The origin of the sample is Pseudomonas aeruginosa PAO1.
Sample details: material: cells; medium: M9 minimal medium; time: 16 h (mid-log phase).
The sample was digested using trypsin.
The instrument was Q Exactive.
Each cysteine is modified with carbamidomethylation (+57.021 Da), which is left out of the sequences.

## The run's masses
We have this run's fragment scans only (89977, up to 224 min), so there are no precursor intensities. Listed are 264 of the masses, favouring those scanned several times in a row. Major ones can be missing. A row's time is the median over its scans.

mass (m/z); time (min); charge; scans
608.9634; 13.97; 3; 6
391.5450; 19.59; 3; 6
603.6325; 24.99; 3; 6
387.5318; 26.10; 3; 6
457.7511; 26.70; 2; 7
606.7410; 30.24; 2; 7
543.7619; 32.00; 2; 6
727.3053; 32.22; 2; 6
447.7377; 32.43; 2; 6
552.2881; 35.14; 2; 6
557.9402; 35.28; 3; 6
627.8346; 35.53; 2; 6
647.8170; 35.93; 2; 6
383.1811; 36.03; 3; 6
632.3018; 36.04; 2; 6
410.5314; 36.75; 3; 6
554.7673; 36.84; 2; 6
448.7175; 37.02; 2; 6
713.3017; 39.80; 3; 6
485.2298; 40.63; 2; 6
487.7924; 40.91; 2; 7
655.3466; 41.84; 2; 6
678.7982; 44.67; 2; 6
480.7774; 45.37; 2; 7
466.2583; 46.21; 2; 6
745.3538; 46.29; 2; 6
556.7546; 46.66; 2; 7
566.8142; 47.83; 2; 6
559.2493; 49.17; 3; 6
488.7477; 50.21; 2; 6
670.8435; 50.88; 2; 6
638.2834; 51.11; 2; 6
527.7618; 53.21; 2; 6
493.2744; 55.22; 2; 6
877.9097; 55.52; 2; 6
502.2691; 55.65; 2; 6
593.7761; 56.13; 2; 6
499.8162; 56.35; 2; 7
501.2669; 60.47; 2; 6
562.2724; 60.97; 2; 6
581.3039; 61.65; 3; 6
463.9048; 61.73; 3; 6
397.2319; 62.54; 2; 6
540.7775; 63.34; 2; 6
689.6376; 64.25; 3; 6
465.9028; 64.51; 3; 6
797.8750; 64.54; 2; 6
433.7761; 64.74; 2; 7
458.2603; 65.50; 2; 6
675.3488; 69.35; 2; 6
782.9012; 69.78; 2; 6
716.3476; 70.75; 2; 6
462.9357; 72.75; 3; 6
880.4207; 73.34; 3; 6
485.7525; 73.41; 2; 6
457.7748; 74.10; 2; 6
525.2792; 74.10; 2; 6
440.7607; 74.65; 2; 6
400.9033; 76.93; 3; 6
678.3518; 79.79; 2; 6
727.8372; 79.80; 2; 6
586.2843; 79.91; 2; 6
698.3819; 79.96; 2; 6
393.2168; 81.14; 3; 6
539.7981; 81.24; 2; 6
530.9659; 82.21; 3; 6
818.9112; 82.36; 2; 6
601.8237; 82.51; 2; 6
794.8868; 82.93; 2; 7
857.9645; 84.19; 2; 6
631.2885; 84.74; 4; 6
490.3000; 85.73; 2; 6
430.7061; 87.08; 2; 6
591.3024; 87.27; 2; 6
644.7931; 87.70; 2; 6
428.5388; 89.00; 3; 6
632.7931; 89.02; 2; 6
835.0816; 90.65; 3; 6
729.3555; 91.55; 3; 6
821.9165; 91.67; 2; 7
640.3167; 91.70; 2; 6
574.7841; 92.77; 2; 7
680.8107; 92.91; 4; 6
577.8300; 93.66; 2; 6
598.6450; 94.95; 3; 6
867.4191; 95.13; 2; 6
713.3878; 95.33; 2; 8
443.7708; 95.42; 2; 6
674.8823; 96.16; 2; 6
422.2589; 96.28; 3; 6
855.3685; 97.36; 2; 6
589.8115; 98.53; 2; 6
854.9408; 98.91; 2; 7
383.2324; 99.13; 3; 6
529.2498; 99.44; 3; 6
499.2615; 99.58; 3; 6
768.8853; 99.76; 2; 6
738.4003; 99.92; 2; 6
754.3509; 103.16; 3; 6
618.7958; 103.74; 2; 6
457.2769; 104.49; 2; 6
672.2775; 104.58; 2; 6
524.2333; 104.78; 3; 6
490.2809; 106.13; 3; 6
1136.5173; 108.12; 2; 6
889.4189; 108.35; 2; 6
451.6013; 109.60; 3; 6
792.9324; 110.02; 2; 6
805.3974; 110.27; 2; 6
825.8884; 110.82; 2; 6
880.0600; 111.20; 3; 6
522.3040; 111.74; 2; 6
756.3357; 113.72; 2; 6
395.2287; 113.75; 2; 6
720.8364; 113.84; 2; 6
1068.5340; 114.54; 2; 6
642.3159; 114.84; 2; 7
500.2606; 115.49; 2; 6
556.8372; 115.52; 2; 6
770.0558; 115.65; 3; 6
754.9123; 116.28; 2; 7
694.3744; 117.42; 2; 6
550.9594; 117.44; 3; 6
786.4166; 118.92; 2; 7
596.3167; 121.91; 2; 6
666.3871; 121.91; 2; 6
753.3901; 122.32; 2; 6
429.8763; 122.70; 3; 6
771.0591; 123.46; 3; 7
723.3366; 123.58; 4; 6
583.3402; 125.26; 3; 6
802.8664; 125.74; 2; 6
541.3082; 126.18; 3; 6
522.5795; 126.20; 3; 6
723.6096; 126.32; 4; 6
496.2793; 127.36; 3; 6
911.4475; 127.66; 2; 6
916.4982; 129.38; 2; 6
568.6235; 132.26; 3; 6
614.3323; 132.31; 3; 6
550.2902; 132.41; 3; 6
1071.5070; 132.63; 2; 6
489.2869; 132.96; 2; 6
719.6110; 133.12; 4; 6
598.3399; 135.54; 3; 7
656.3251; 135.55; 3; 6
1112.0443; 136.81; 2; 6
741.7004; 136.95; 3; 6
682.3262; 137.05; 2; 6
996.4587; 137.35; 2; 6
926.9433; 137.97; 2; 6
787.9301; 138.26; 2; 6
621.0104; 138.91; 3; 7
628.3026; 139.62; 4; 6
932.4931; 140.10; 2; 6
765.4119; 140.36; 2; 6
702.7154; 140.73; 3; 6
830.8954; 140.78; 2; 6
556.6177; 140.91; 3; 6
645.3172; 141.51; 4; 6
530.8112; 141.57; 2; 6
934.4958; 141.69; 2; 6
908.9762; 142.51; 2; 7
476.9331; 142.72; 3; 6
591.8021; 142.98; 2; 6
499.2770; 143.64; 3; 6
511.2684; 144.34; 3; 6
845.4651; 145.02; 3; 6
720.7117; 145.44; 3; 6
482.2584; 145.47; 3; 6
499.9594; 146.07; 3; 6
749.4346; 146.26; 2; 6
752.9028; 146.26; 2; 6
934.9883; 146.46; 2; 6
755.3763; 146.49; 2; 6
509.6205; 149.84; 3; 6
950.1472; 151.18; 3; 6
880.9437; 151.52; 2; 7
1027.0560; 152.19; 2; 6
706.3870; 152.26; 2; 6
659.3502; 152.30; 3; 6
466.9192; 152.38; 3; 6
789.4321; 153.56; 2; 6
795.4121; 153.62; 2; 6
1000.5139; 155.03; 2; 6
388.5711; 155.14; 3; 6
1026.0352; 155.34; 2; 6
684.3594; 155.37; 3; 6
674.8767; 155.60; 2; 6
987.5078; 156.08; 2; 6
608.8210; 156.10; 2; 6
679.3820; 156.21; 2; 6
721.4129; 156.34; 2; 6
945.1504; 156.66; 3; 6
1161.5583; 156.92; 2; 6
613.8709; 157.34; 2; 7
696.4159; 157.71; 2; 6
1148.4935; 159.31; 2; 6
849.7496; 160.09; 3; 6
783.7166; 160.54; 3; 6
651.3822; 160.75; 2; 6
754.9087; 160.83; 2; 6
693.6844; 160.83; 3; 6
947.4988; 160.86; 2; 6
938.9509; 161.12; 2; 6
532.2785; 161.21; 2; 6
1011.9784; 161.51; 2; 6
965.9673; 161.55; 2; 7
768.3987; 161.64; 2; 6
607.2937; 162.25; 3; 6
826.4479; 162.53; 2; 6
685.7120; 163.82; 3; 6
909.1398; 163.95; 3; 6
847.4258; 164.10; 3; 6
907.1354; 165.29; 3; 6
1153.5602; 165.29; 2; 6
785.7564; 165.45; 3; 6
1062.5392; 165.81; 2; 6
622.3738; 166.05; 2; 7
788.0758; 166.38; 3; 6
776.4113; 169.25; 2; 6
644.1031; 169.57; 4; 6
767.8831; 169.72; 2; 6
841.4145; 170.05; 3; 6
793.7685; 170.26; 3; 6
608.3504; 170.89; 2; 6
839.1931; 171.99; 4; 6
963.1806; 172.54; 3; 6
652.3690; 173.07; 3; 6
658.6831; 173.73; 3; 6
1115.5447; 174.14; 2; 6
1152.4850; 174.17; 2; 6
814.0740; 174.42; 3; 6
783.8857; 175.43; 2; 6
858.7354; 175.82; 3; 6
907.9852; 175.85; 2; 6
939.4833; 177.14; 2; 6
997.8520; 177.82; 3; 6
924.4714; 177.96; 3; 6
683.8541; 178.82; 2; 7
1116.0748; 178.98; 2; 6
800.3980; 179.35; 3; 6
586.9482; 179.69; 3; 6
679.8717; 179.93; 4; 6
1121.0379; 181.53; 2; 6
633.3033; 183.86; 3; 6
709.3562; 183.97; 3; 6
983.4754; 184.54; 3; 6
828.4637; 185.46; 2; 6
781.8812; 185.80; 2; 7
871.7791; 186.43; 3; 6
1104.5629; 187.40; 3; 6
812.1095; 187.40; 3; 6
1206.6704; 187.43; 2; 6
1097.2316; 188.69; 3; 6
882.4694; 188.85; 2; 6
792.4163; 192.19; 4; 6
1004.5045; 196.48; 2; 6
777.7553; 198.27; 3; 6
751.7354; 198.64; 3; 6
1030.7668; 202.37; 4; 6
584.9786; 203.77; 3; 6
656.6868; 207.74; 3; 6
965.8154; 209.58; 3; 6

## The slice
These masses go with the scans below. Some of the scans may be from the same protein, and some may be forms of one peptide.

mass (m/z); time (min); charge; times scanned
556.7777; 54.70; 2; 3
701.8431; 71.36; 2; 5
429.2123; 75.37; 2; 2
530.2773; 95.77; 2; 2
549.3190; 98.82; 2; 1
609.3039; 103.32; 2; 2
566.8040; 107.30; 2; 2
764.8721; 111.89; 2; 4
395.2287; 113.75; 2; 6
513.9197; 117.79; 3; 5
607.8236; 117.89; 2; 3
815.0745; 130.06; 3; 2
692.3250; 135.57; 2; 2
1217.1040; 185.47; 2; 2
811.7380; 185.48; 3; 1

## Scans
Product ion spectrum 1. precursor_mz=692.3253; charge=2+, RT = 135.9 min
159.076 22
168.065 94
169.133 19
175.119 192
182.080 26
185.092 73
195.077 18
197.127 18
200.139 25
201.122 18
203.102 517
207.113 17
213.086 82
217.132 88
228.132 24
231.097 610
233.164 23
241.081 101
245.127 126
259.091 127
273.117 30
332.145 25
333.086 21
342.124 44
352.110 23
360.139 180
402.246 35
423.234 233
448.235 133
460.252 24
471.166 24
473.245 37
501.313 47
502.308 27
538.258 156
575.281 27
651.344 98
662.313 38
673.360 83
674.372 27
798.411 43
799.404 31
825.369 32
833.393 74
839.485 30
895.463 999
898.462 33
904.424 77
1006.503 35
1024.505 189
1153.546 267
Sequence: TEEEPFIDTFR
Chance of being right: 99%
Interpreted peaks: 895.463 is y7 | 231.097 is b2 | 203.102 is a2 | 1153.546 is y9 | 423.234 is y3 | 175.119 is y1 | 1024.505 is y8 | 360.139 is b3 | 538.258 is y4 | 448.235 is y7++ | 259.091 is internal EE | 245.127 is internal PF | 241.081 is internal EE-H2O | 651.344 is y5 | 217.132 is internal PF-CO | 213.086 is b2-H2O | 342.124 is b3-H2O | 798.411 is y6 | 1006.503 is y8-H2O | 332.145 is a3 | 471.166 is b4-H2O
Further peaks fit a co-eluting peptide: GFHLFGPAAGSQACGDVGLGR/3 at m/z 692.00, with 402.246 is y4 | 501.313 is y5 | 673.360 is y7 | 833.393 is y8 | 904.424 is y9

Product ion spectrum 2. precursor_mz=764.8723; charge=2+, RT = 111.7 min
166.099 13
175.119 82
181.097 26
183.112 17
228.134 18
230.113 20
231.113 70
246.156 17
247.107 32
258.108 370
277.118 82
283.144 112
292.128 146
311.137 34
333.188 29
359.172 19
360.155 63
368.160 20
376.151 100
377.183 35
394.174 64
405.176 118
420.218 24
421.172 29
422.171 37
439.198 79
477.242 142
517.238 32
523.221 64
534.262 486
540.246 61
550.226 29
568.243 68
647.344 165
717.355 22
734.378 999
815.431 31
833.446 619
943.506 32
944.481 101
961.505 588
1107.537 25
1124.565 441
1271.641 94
Sequence: GAEFYQVSLGGSSAR
Chance of being right: 99%
Interpreted peaks: 734.378 is y8 | 833.446 is y9 | 961.505 is y10 | 534.262 is y6 | 1124.565 is y11 | 258.108 is b3 | 647.344 is y7 | 292.128 is internal YQ | 477.242 is y5 | 405.176 is b4 | 283.144 is internal FY-CO | 944.481 is y10-NH3 | 1271.641 is y12 | 277.118 is internal EF | 175.119 is y1 | 439.198 is internal FYQ | 568.243 is b5 | 540.246 is a5 | 377.183 is a4 | 311.137 is internal FY | 517.238 is y6-NH3 | 815.431 is y9-H2O | 550.226 is b5-H2O | 333.188 is y3 | 1107.537 is y11-NH3 | 420.218 is y4 | 717.355 is y8-NH3 | 230.113 is a3 | 228.134 is internal QV | 246.156 is y2

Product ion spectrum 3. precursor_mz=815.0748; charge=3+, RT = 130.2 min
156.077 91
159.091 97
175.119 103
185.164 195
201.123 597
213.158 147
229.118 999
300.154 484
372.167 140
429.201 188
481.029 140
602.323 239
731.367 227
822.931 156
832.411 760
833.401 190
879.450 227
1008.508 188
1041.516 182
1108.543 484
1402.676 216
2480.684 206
Sequence: VEAEWANLKDGPSTLTEAEVQR
Chance of being right: 90%
Interpreted peaks: 229.118 is b2 | 832.411 is y7 | 201.123 is a2 | 300.154 is b3 | 602.323 is y5 | 731.367 is y6 | 879.450 is y16++ | 1402.676 is y13 | 429.201 is b4 | 372.167 is internal WAN | 175.119 is y1 | 159.091 is immonium W

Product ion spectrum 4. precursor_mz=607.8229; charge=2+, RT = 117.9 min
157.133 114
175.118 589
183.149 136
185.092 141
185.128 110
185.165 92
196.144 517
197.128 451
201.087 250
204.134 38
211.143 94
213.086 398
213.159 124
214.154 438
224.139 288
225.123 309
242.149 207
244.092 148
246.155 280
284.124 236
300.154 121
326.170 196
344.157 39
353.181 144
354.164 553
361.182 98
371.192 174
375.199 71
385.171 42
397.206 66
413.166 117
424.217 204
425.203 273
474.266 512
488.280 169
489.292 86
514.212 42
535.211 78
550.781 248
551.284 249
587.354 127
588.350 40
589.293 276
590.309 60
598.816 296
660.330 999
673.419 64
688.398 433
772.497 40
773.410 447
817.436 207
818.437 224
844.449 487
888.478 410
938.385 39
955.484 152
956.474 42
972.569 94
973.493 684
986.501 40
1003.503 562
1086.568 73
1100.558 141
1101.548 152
Sequence: QLEAIADLADR
Chance of being right: 99%
Interpreted peaks: 660.330 is y6 | 973.493 is y9 | 175.118 is y1 | 354.164 is b3-NH3 | 474.266 is y4 | 844.449 is y8 | 773.410 is y7 | 214.154 is a2 | 225.123 is b2-NH3 | 598.816 is precursor-H2O++ | 224.139 is b2-H2O | 589.293 is y5 | 425.203 is b4-NH3 | 201.087 is internal EA | 242.149 is b2 | 424.217 is b4-H2O | 371.192 is b3 | 955.484 is y9-H2O | 353.181 is b3-H2O | 300.154 is internal IAD | 157.133 is internal AI-CO | 185.128 is internal AI | 361.182 is y3 | 1086.568 is y10 | 956.474 is y9-NH3 | 344.157 is y3-NH3
Further peaks fit a co-eluting peptide: LPDAETVLEAR/2 at m/z 607.32, with 211.143 is b2 | 246.155 is y2 | 326.170 is b3 | 375.199 is y3 | 397.206 is b4 | 488.280 is y4 | 587.354 is y5 | 688.398 is y6 | 817.436 is y7 | 888.478 is y8 | 1003.503 is y9 | 1100.558 is y10

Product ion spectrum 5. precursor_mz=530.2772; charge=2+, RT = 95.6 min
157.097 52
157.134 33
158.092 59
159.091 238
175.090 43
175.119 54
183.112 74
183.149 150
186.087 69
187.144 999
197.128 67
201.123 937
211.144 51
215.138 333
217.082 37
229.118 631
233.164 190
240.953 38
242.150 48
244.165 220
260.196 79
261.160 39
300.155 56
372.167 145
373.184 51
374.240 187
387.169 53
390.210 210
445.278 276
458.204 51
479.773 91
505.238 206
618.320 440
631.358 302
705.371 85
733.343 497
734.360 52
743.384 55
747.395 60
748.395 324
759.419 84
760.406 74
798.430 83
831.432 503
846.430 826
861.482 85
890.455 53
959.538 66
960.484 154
Sequence: VEAEWANLK
Chance of being right: 99%
Interpreted peaks: 201.123 is a2 | 229.118 is b2 | 831.432 is y7 | 631.358 is y5 | 445.278 is y4 | 159.091 is immonium W | 374.240 is y3 | 960.484 is y8 | 372.167 is internal WAN | 260.196 is y2 | 760.406 is y6 | 300.155 is b3 | 743.384 is y6-NH3 | 387.169 is internal AEW | 458.204 is internal AEWA
Further peaks fit a co-eluting peptide: TLLDIDNTR/2 at m/z 530.79, with 175.119 is y1 | 215.138 is b2 | 390.210 is y3 | 505.238 is y4 | 618.320 is y5 | 733.343 is y6 | 846.430 is y7

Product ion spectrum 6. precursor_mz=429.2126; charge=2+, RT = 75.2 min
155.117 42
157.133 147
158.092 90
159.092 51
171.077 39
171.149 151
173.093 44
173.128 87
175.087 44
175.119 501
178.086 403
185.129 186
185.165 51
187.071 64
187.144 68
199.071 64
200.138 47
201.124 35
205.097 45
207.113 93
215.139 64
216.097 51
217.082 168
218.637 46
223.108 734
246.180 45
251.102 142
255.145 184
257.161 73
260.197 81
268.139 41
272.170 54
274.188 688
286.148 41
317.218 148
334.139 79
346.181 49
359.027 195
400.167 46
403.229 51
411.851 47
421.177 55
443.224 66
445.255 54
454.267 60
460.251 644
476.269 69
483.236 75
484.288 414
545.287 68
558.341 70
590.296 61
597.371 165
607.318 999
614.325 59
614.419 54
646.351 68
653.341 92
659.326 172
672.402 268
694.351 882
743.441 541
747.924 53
Sequence: YSFGEVR
Chance of being right: 99%
Interpreted peaks: 607.318 is y5 | 694.351 is y6 | 223.108 is a2 | 274.188 is y2 | 460.251 is y4 | 175.119 is y1 | 251.102 is b2 | 158.092 is y1-NH3 | 334.139 is internal FGE | 257.161 is y2-NH3 | 443.224 is y4-NH3 | 187.071 is internal GE | 590.296 is y5-NH3 | 403.229 is y3 | 205.097 is internal FG

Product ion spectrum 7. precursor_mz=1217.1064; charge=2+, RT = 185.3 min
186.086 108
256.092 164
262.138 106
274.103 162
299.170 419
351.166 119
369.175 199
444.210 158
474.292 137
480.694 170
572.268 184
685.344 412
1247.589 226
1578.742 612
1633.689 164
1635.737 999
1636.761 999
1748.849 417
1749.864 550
Sequence: DASLGQILGPSFAQEQMADVIDK
Chance of being right: 90%
Interpreted peaks: 1578.742 is y14 | 1749.864 is y16 isotope | 299.170 is internal LGQ | 1748.849 is y16 | 685.344 is b7 | 1247.589 is y11 | 369.175 is b4-H2O | 572.268 is b6 | 256.092 is b3-H2O | 274.103 is b3 | 444.210 is b5 | 474.292 is y4 | 186.086 is internal GQ | 262.138 is y2

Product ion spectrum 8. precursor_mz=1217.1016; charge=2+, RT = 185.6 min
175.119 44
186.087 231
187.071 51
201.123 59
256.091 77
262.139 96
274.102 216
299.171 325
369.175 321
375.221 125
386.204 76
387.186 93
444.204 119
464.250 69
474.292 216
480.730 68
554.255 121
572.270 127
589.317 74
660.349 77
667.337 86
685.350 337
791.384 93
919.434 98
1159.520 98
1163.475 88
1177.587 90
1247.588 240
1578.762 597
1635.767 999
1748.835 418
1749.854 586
Same precursor as scan 7 and at about the same time. The peaks in common include scan 7's b5, b6, b7, y2, y4, y11, y14 and y16.
Sequence: DASLGQILGPSFAQEQMADVIDK
Chance of being right: 99%
Interpreted peaks: 1635.767 is y15 | 1578.762 is y14 | 1748.835 is y16 | 685.350 is b7 | 299.171 is internal LGQ | 369.175 is b4-H2O | 1247.588 is y11 | 186.087 is internal GQ | 274.102 is b3 | 474.292 is y4 | 572.270 is b6 | 375.221 is y3 | 554.255 is b6-H2O | 444.204 is b5 | 1159.520 is y10-NH3 | 262.139 is y2 | 387.186 is b4 | 791.384 is y7 | 667.337 is b7-H2O | 660.349 is y6 | 256.091 is b3-H2O | 386.204 is internal SLGQ | 589.317 is y5 | 201.123 is internal SL | 187.071 is b2

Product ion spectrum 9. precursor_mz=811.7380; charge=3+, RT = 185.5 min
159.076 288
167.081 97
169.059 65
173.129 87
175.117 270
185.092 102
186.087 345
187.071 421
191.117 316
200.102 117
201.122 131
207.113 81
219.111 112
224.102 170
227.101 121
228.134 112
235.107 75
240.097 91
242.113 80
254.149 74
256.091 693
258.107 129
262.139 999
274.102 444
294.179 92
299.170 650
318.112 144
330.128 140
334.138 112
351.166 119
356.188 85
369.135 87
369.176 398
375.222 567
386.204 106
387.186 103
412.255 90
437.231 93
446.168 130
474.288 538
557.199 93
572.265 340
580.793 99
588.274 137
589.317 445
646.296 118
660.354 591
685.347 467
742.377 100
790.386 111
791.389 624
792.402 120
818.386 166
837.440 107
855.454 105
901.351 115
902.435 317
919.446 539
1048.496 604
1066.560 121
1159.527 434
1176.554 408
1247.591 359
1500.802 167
The same neutral mass as scan 8, at another charge and at about the same time. Recurring here: that scan's b7, y2, y3, y4, y5, y6, y7 and y11.
Sequence: DASLGQILGPSFAQEQMADVIDK
Chance of being right: 99%
Interpreted peaks: 262.139 is y2 | 256.091 is b3-H2O | 299.170 is internal LGQ | 791.389 is y7 | 1048.496 is y9 | 660.354 is y6 | 375.222 is y3 | 919.446 is y8 | 474.288 is y4 | 685.347 is b7 | 589.317 is y5 | 274.102 is b3 | 1159.527 is y10-NH3 | 187.071 is b2 | 1176.554 is y10 | 369.176 is b4-H2O | 1247.591 is y11 | 186.087 is internal GQ | 572.265 is b6 | 191.117 is internal FA-CO | 159.076 is a2 | 224.102 is internal GPS-H2O | 818.386 is y15++ | 318.112 is internal MAD | 201.122 is internal SL | 446.168 is internal QMAD | 258.107 is internal QE | 200.102 is internal AQ | 219.111 is internal FA | 837.440 is b9-H2O | 386.204 is internal SLGQ | 855.454 is b9 | 387.186 is b4 | 185.092 is internal PS | 167.081 is internal PS-H2O | 240.097 is internal QE-H2O | 412.255 is internal LGQI | 173.129 is internal SL-CO | 207.113 is internal SF-CO | 242.113 is internal GPS | 235.107 is internal SF | 169.059 is b2-H2O

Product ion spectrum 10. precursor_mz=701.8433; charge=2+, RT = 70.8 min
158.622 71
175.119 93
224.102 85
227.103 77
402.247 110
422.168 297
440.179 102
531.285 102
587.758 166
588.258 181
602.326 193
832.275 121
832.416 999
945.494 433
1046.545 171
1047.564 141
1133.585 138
Compared with scan 3, the neutral mass is about 1040.53 Da lighter. Shared peaks include that scan's y1, y5 and y7.
Sequence: DGPSTLTEAEVQR
Chance of being right: 99%
Interpreted peaks: 832.416 is y7 | 945.494 is y8 | 602.326 is y5 | 1046.545 is y9 | 1133.585 is y10 | 402.247 is y3 | 440.179 is b5-H2O | 531.285 is y4 | 175.119 is y1

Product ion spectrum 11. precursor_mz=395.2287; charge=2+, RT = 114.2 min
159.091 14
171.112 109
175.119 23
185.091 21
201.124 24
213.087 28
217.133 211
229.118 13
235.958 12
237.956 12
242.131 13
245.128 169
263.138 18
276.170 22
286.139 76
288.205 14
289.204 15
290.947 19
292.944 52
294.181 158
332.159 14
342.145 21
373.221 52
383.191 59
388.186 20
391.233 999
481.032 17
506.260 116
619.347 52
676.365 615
Sequence: IGIDPFK
Chance of being right: 99%
Interpreted peaks: 391.233 is y3 | 676.365 is y6 | 217.133 is internal PF-CO | 245.128 is internal PF | 294.181 is y2 | 506.260 is y4 | 171.112 is b2 | 286.139 is internal GID | 383.191 is internal GIDP | 619.347 is y5 | 373.221 is y3-H2O | 213.087 is internal DP | 201.124 is internal ID-CO | 276.170 is y2-H2O | 185.091 is internal DP-CO | 229.118 is internal ID

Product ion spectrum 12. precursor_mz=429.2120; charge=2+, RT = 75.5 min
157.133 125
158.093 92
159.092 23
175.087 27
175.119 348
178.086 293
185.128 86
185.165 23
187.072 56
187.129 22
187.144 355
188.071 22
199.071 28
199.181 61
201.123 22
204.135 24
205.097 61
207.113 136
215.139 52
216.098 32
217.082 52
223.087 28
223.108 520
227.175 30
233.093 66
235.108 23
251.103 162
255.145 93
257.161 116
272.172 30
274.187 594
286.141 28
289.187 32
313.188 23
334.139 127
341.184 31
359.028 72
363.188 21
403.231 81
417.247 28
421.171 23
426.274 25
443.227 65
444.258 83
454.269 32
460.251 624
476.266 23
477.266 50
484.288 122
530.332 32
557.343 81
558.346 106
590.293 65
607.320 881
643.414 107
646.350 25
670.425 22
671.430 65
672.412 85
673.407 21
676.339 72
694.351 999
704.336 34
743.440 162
Same precursor as scan 6 and at about the same time. The peaks in common include scan 6's b2, y1, y2, y3, y4, y5 and y6.
Sequence: YSFGEVR
Chance of being right: 99%
Interpreted peaks: 694.351 is y6 | 607.320 is y5 | 460.251 is y4 | 274.187 is y2 | 223.108 is a2 | 175.119 is y1 | 251.103 is b2 | 207.113 is internal SF-CO | 334.139 is internal FGE | 257.161 is y2-NH3 | 158.093 is y1-NH3 | 403.231 is y3 | 676.339 is y6-H2O | 233.093 is b2-H2O | 590.293 is y5-NH3 | 443.227 is y4-NH3 | 205.097 is internal FG | 187.072 is internal GE | 286.141 is internal GEV | 421.171 is internal SFGE | 235.108 is internal SF

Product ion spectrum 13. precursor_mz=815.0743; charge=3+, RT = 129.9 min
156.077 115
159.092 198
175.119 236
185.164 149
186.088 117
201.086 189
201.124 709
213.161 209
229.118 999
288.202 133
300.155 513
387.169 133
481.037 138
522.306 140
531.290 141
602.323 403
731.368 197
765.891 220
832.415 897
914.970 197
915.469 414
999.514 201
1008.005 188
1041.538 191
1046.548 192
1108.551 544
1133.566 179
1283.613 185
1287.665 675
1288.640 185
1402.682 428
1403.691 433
Same precursor as scan 3 and at about the same time. Recurring here: scan 3's b2, b3, y1, y5, y6, y7 and y13.
Sequence: VEAEWANLKDGPSTLTEAEVQR
Chance of being right: 99%
Interpreted peaks: 229.118 is b2 | 832.415 is y7 | 201.124 is a2 | 1287.665 is y12 | 300.155 is b3 | 1403.691 is y13 isotope | 1402.682 is y13 | 915.469 is y17++ isotope | 602.323 is y5 | 175.119 is y1 | 765.891 is y14++ | 159.092 is immonium W | 914.970 is y17++ | 731.368 is y6 | 1046.548 is y9 | 1041.538 is b9 | 201.086 is internal EA | 1008.005 is y18++ | 1133.566 is y10 | 531.290 is y4 | 387.169 is internal AEW | 186.088 is internal AN

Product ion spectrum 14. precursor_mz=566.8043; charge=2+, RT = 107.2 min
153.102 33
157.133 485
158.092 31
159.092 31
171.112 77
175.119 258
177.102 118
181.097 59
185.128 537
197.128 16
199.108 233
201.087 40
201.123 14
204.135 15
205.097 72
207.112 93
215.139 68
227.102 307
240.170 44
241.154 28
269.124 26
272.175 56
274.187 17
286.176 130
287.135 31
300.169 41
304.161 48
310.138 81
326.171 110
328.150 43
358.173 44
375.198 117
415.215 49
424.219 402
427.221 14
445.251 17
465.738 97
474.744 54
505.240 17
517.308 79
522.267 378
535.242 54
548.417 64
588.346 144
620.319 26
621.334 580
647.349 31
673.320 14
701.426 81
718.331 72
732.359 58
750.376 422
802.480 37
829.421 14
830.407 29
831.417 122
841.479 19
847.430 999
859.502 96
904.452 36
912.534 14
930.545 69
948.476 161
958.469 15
Sequence: ALTPEVFAER
Chance of being right: 99%
Interpreted peaks: 847.430 is y7 | 621.334 is y5 | 185.128 is b2 | 157.133 is a2 | 750.376 is y6 | 424.219 is y7++ | 522.267 is y4 | 227.102 is internal PE | 175.119 is y1 | 199.108 is internal TP | 948.476 is y8 | 286.176 is b3 | 375.198 is y3 | 326.171 is internal PEV | 465.738 is y8-H2O++ | 310.138 is internal TPE-H2O | 171.112 is internal TP-CO | 215.139 is internal LT | 181.097 is internal TP-H2O | 474.744 is y8++ | 415.215 is y7-H2O++ | 304.161 is y2 | 358.173 is y3-NH3 | 328.150 is internal TPE | 201.087 is internal AE | 158.092 is y1-NH3 | 287.135 is y2-NH3 | 830.407 is y7-NH3 | 505.240 is y4-NH3 | 197.128 is internal LT-H2O | 673.320 is internal PEVFAE | 427.221 is internal TPEV | 829.421 is y7-H2O

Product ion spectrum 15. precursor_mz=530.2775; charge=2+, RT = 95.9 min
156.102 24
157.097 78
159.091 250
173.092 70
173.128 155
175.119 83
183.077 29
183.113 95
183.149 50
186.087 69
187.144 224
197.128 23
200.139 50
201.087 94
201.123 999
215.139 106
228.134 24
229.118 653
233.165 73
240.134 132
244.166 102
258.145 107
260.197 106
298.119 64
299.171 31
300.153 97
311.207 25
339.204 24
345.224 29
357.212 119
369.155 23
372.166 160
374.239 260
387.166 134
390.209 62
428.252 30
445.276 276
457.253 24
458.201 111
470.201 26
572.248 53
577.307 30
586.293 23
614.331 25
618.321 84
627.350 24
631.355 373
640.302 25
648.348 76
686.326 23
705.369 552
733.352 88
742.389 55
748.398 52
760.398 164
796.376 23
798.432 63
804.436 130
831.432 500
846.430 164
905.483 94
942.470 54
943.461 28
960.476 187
Same precursor as scan 5 and at about the same time. Recurring here: that scan's b3, y2, y3, y4, y5, y6, y7 and y8.
Sequence: VEAEWANLK
Chance of being right: 99%
Interpreted peaks: 201.123 is a2 | 229.118 is b2 | 831.432 is y7 | 631.355 is y5 | 445.276 is y4 | 374.239 is y3 | 159.091 is immonium W | 960.476 is y8 | 760.398 is y6 | 372.166 is internal WAN | 387.166 is internal AEW | 357.212 is y3-NH3 | 458.201 is internal AEWA | 260.197 is y2 | 300.153 is b3 | 201.087 is internal EA | 173.092 is internal EA-CO | 186.087 is internal AN | 742.389 is y6-H2O | 942.470 is y8-H2O | 200.139 is internal NL-CO | 299.171 is internal ANL | 428.252 is y4-NH3 | 183.077 is internal EA-H2O | 614.331 is y5-NH3 | 228.134 is internal NL | 369.155 is internal AEW-H2O

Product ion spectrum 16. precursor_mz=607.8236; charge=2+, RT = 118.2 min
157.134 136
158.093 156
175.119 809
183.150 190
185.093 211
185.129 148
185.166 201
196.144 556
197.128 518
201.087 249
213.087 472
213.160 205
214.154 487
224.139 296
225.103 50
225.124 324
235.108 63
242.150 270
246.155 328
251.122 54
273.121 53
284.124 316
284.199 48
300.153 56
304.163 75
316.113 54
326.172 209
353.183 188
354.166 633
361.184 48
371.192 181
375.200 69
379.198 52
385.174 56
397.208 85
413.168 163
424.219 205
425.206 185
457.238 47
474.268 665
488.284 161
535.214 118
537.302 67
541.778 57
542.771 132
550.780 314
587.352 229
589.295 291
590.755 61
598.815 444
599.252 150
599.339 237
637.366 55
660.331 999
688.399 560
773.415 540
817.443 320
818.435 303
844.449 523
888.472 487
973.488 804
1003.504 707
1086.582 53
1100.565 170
The same precursor as scan 4 and at about the same time. The peaks in common include scan 4's y3, y4, y5, y6, y7, y8, y9 and y10.
Sequence: QLEAIADLADR
Chance of being right: 99%
Interpreted peaks: 660.331 is y6 | 175.119 is y1 | 973.488 is y9 | 474.268 is y4 | 354.166 is b3-NH3 | 773.415 is y7 | 844.449 is y8 | 214.154 is a2 | 598.815 is precursor-H2O++ | 225.124 is b2-NH3 | 224.139 is b2-H2O | 589.295 is y5 | 242.150 is b2 | 201.087 is internal EA | 424.219 is b4-H2O | 353.183 is b3-H2O | 425.206 is b4-NH3 | 371.192 is b3 | 158.093 is y1-NH3 | 185.129 is internal AI | 157.134 is internal AI-CO | 537.302 is b5-H2O | 300.153 is internal IAD | 1086.582 is y10 | 273.121 is y2-NH3 | 361.184 is y3 | 457.238 is y4-NH3

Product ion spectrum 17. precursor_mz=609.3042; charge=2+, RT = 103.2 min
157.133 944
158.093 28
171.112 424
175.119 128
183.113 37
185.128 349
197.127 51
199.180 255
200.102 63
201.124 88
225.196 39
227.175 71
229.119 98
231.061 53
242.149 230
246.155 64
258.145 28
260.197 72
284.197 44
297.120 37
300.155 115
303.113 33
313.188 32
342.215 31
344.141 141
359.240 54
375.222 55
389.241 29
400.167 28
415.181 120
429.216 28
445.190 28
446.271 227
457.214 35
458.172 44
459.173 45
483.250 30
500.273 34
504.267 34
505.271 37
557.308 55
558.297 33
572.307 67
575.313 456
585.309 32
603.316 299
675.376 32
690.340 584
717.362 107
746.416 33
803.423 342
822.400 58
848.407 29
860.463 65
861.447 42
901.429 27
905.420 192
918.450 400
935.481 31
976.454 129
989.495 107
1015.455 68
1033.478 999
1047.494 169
Sequence: ALDDLDESLAR
Chance of being right: 99%
Interpreted peaks: 1033.478 is y9 | 157.133 is a2 | 690.340 is y6 | 575.313 is y5 | 918.450 is y8 | 185.128 is b2 | 803.423 is y7 | 446.271 is y4 | 175.119 is y1 | 415.181 is b4 | 300.155 is b3 | 229.119 is internal LD | 201.124 is internal SL | 246.155 is y2 | 557.308 is y5-H2O | 359.240 is y3 | 231.061 is internal DD | 459.173 is internal DDLD | 183.113 is internal SL-H2O | 342.215 is y3-NH3 | 445.190 is internal LDES | 158.093 is y1-NH3 | 901.429 is y8-NH3

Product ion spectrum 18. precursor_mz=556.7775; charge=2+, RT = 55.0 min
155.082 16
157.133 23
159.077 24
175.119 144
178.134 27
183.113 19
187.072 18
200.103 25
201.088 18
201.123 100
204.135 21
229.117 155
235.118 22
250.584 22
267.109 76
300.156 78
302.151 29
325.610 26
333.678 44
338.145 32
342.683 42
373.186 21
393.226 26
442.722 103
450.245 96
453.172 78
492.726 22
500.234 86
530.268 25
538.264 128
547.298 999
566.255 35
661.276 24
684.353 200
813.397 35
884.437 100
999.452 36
Sequence: LDAEHPGFAR
Chance of being right: 99%
Interpreted peaks: 547.298 is y5 | 684.353 is y6 | 229.117 is b2 | 175.119 is y1 | 538.264 is a5 | 442.722 is y8++ | 201.123 is a2 | 884.437 is y8 | 450.245 is y4 | 500.234 is y9++ | 300.156 is b3 | 453.172 is internal DAEH | 267.109 is internal EH | 342.683 is y6++ | 999.452 is y9 | 566.255 is b5 | 813.397 is y7 | 338.145 is internal AEH | 302.151 is internal PGF | 393.226 is y3 | 530.268 is y5-NH3 | 159.077 is internal DA-CO | 235.118 is internal HP | 373.186 is internal PGFA | 201.088 is internal AE | 187.072 is internal DA | 155.082 is internal PG

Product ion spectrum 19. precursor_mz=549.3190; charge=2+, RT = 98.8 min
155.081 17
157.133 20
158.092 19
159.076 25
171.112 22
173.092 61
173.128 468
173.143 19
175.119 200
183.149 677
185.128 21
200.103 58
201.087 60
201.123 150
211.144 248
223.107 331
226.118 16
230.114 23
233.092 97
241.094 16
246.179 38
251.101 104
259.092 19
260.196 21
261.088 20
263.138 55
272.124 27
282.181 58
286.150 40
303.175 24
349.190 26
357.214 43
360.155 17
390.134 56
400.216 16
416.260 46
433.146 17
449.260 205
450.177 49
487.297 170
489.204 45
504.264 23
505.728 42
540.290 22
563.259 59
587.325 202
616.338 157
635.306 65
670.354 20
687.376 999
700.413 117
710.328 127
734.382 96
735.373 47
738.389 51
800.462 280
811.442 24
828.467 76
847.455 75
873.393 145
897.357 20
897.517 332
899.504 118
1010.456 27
Sequence: SIPIAEAIQR
Chance of being right: 99%
Interpreted peaks: 687.376 is y6 | 183.149 is internal IP-CO | 173.128 is a2 | 897.517 is y8 | 800.462 is y7 | 211.144 is internal IP | 449.260 is y8++ | 175.119 is y1 | 487.297 is y4 | 616.338 is y5 | 201.123 is b2 | 173.092 is internal AE-CO | 201.087 is internal AE | 282.181 is internal PIA | 416.260 is y3 | 286.150 is y2-NH3 | 272.124 is internal AEA | 303.175 is y2 | 185.128 is internal IA | 670.354 is y6-NH3 | 157.133 is internal IA-CO | 158.092 is y1-NH3
Further peaks fit a co-eluting peptide: YNGSVNHYFLCDR/3 at m/z 548.91, with 450.177 is y3 | 563.259 is y4 | 710.328 is y5 | 873.393 is y6

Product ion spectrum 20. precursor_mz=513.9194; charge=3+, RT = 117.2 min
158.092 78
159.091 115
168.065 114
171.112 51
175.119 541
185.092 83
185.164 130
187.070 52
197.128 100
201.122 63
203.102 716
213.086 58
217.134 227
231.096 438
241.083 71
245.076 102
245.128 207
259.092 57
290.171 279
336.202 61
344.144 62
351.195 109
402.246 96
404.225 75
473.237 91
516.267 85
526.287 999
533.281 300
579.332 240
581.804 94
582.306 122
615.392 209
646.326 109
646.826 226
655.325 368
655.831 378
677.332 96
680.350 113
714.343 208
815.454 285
Relative to scan 1, this peptide measures about 156.10 Da heavier. Recurring here: scan 1's b2 and y1. Shifted by that mass, divided by the ion's charge: that scan's y3 to 579.332 (y4 here), y7++ to 526.287 (y8++ here).
Sequence: TEEEPFIDTFRR
Chance of being right: 90%
Interpreted peaks: 526.287 is y8++ | 203.102 is a2 | 175.119 is y1 | 231.096 is b2 | 655.831 is y10++ isotope | 655.325 is y10++ | 290.171 is y4++ | 579.332 is y4 | 217.134 is internal PF-CO | 245.128 is internal PF | 582.306 is y9-H2O++ isotope | 646.326 is y10-H2O++ | 677.332 is y5-NH3 | 581.804 is y9-H2O++ | 473.237 is internal PFID | 158.092 is y1-NH3 | 404.225 is y6++ | 213.086 is b2-H2O | 259.092 is internal EE

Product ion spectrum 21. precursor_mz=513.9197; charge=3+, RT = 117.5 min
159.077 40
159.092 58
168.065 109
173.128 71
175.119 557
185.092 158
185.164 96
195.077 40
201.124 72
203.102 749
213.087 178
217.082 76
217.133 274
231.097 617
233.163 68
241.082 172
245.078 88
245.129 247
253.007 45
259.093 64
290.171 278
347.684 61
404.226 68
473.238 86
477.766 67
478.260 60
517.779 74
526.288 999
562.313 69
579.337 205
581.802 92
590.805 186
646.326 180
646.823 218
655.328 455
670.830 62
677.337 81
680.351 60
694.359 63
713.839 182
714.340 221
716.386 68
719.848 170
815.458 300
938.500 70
The same precursor as scan 20 and at about the same time. The peaks in common include scan 20's b2, y1, y4, y4++, y6++, y8++ and y10++.
Sequence: TEEEPFIDTFRR
Chance of being right: 99%
Interpreted peaks: 526.288 is y8++ | 203.102 is a2 | 231.097 is b2 | 175.119 is y1 | 655.328 is y10++ | 290.171 is y4++ | 217.133 is internal PF-CO | 245.129 is internal PF | 646.823 is y10-NH3++ | 579.337 is y4 | 590.805 is y9++ | 646.326 is y10-H2O++ | 213.087 is b2-H2O | 241.082 is internal EE-H2O | 719.848 is y11++ | 581.802 is y9-H2O++ | 473.238 is internal PFID | 677.337 is y5-NH3 | 217.082 is internal DT | 517.779 is y8-NH3++ | 562.313 is y4-NH3 | 404.226 is y6++ | 477.766 is y7++ | 259.093 is internal EE | 694.359 is y5 | 347.684 is y5++

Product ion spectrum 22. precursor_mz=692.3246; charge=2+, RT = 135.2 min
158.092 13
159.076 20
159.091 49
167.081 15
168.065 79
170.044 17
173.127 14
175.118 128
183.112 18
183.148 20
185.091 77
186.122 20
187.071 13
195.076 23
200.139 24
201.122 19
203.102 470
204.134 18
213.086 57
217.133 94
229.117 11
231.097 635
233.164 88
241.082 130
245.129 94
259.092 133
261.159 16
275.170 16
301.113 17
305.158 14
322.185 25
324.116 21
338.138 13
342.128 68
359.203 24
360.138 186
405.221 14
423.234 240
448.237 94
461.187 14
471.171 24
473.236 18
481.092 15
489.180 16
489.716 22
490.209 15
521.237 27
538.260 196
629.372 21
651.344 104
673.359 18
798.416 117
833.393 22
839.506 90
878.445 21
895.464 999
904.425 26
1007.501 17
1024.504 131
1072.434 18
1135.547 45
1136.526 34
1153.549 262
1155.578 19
The same precursor as scan 1. The peaks in common include scan 1's y3, y4, y5, y6, y7, y7++, y8 and y9.
Sequence: TEEEPFIDTFR
Chance of being right: 99%
Interpreted peaks: 895.464 is y7 | 231.097 is b2 | 203.102 is a2 | 1153.549 is y9 | 423.234 is y3 | 538.260 is y4 | 360.138 is b3 | 259.092 is internal EE | 1024.504 is y8 | 241.082 is internal EE-H2O | 175.118 is y1 | 798.416 is y6 | 651.344 is y5 | 217.133 is internal PF-CO | 245.129 is internal PF | 448.237 is y7++ | 233.164 is internal FI-CO | 342.128 is b3-H2O | 213.086 is b2-H2O | 1135.547 is y9-H2O | 1136.526 is y9-NH3 | 521.237 is y4-NH3 | 322.185 is y2 | 471.171 is b4-H2O | 878.445 is y7-NH3 | 201.122 is internal ID-CO | 473.236 is internal PFID | 261.159 is internal FI | 489.180 is b4 | 305.158 is y2-NH3 | 405.221 is y3-H2O | 461.187 is a4 | 158.092 is y1-NH3 | 229.117 is internal ID

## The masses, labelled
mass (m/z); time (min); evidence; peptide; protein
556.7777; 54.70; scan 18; LDAEHPGFAR; cysI
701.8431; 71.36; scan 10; DGPSTLTEAEVQR; cysI
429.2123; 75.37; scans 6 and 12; YSFGEVR; cysI
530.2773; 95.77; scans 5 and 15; VEAEWANLK; cysI
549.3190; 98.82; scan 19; SIPIAEAIQR; cysI
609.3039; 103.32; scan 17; ALDDLDESLAR; cysI
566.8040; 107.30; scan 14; ALTPEVFAER; cysI
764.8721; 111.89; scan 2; GAEFYQVSLGGSSAR; cysI
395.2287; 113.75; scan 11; IGIDPFK; cysI
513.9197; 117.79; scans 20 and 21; TEEEPFIDTFRR; cysI
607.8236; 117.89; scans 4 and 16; QLEAIADLADR; cysI
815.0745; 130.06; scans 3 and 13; VEAEWANLKDGPSTLTEAEVQR; cysI
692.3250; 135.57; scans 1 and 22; TEEEPFIDTFR; cysI
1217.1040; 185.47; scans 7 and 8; DASLGQILGPSFAQEQMADVIDK; cysI
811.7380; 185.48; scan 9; DASLGQILGPSFAQEQMADVIDK; cysI

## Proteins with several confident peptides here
- Scans 1, 2, 3, 4, 5, 6, 7, 8, 9, 10, 11, 12, 13, 14, 15, 16, 17, 18, 19, 20, 21 and 22: 14 peptides of Sulfite reductase (cysI, Q9I2Q7). These scans cover residues 257-288, 300-320, 355-372, 428-437, 479-516 and 526-544 of its 552 residues.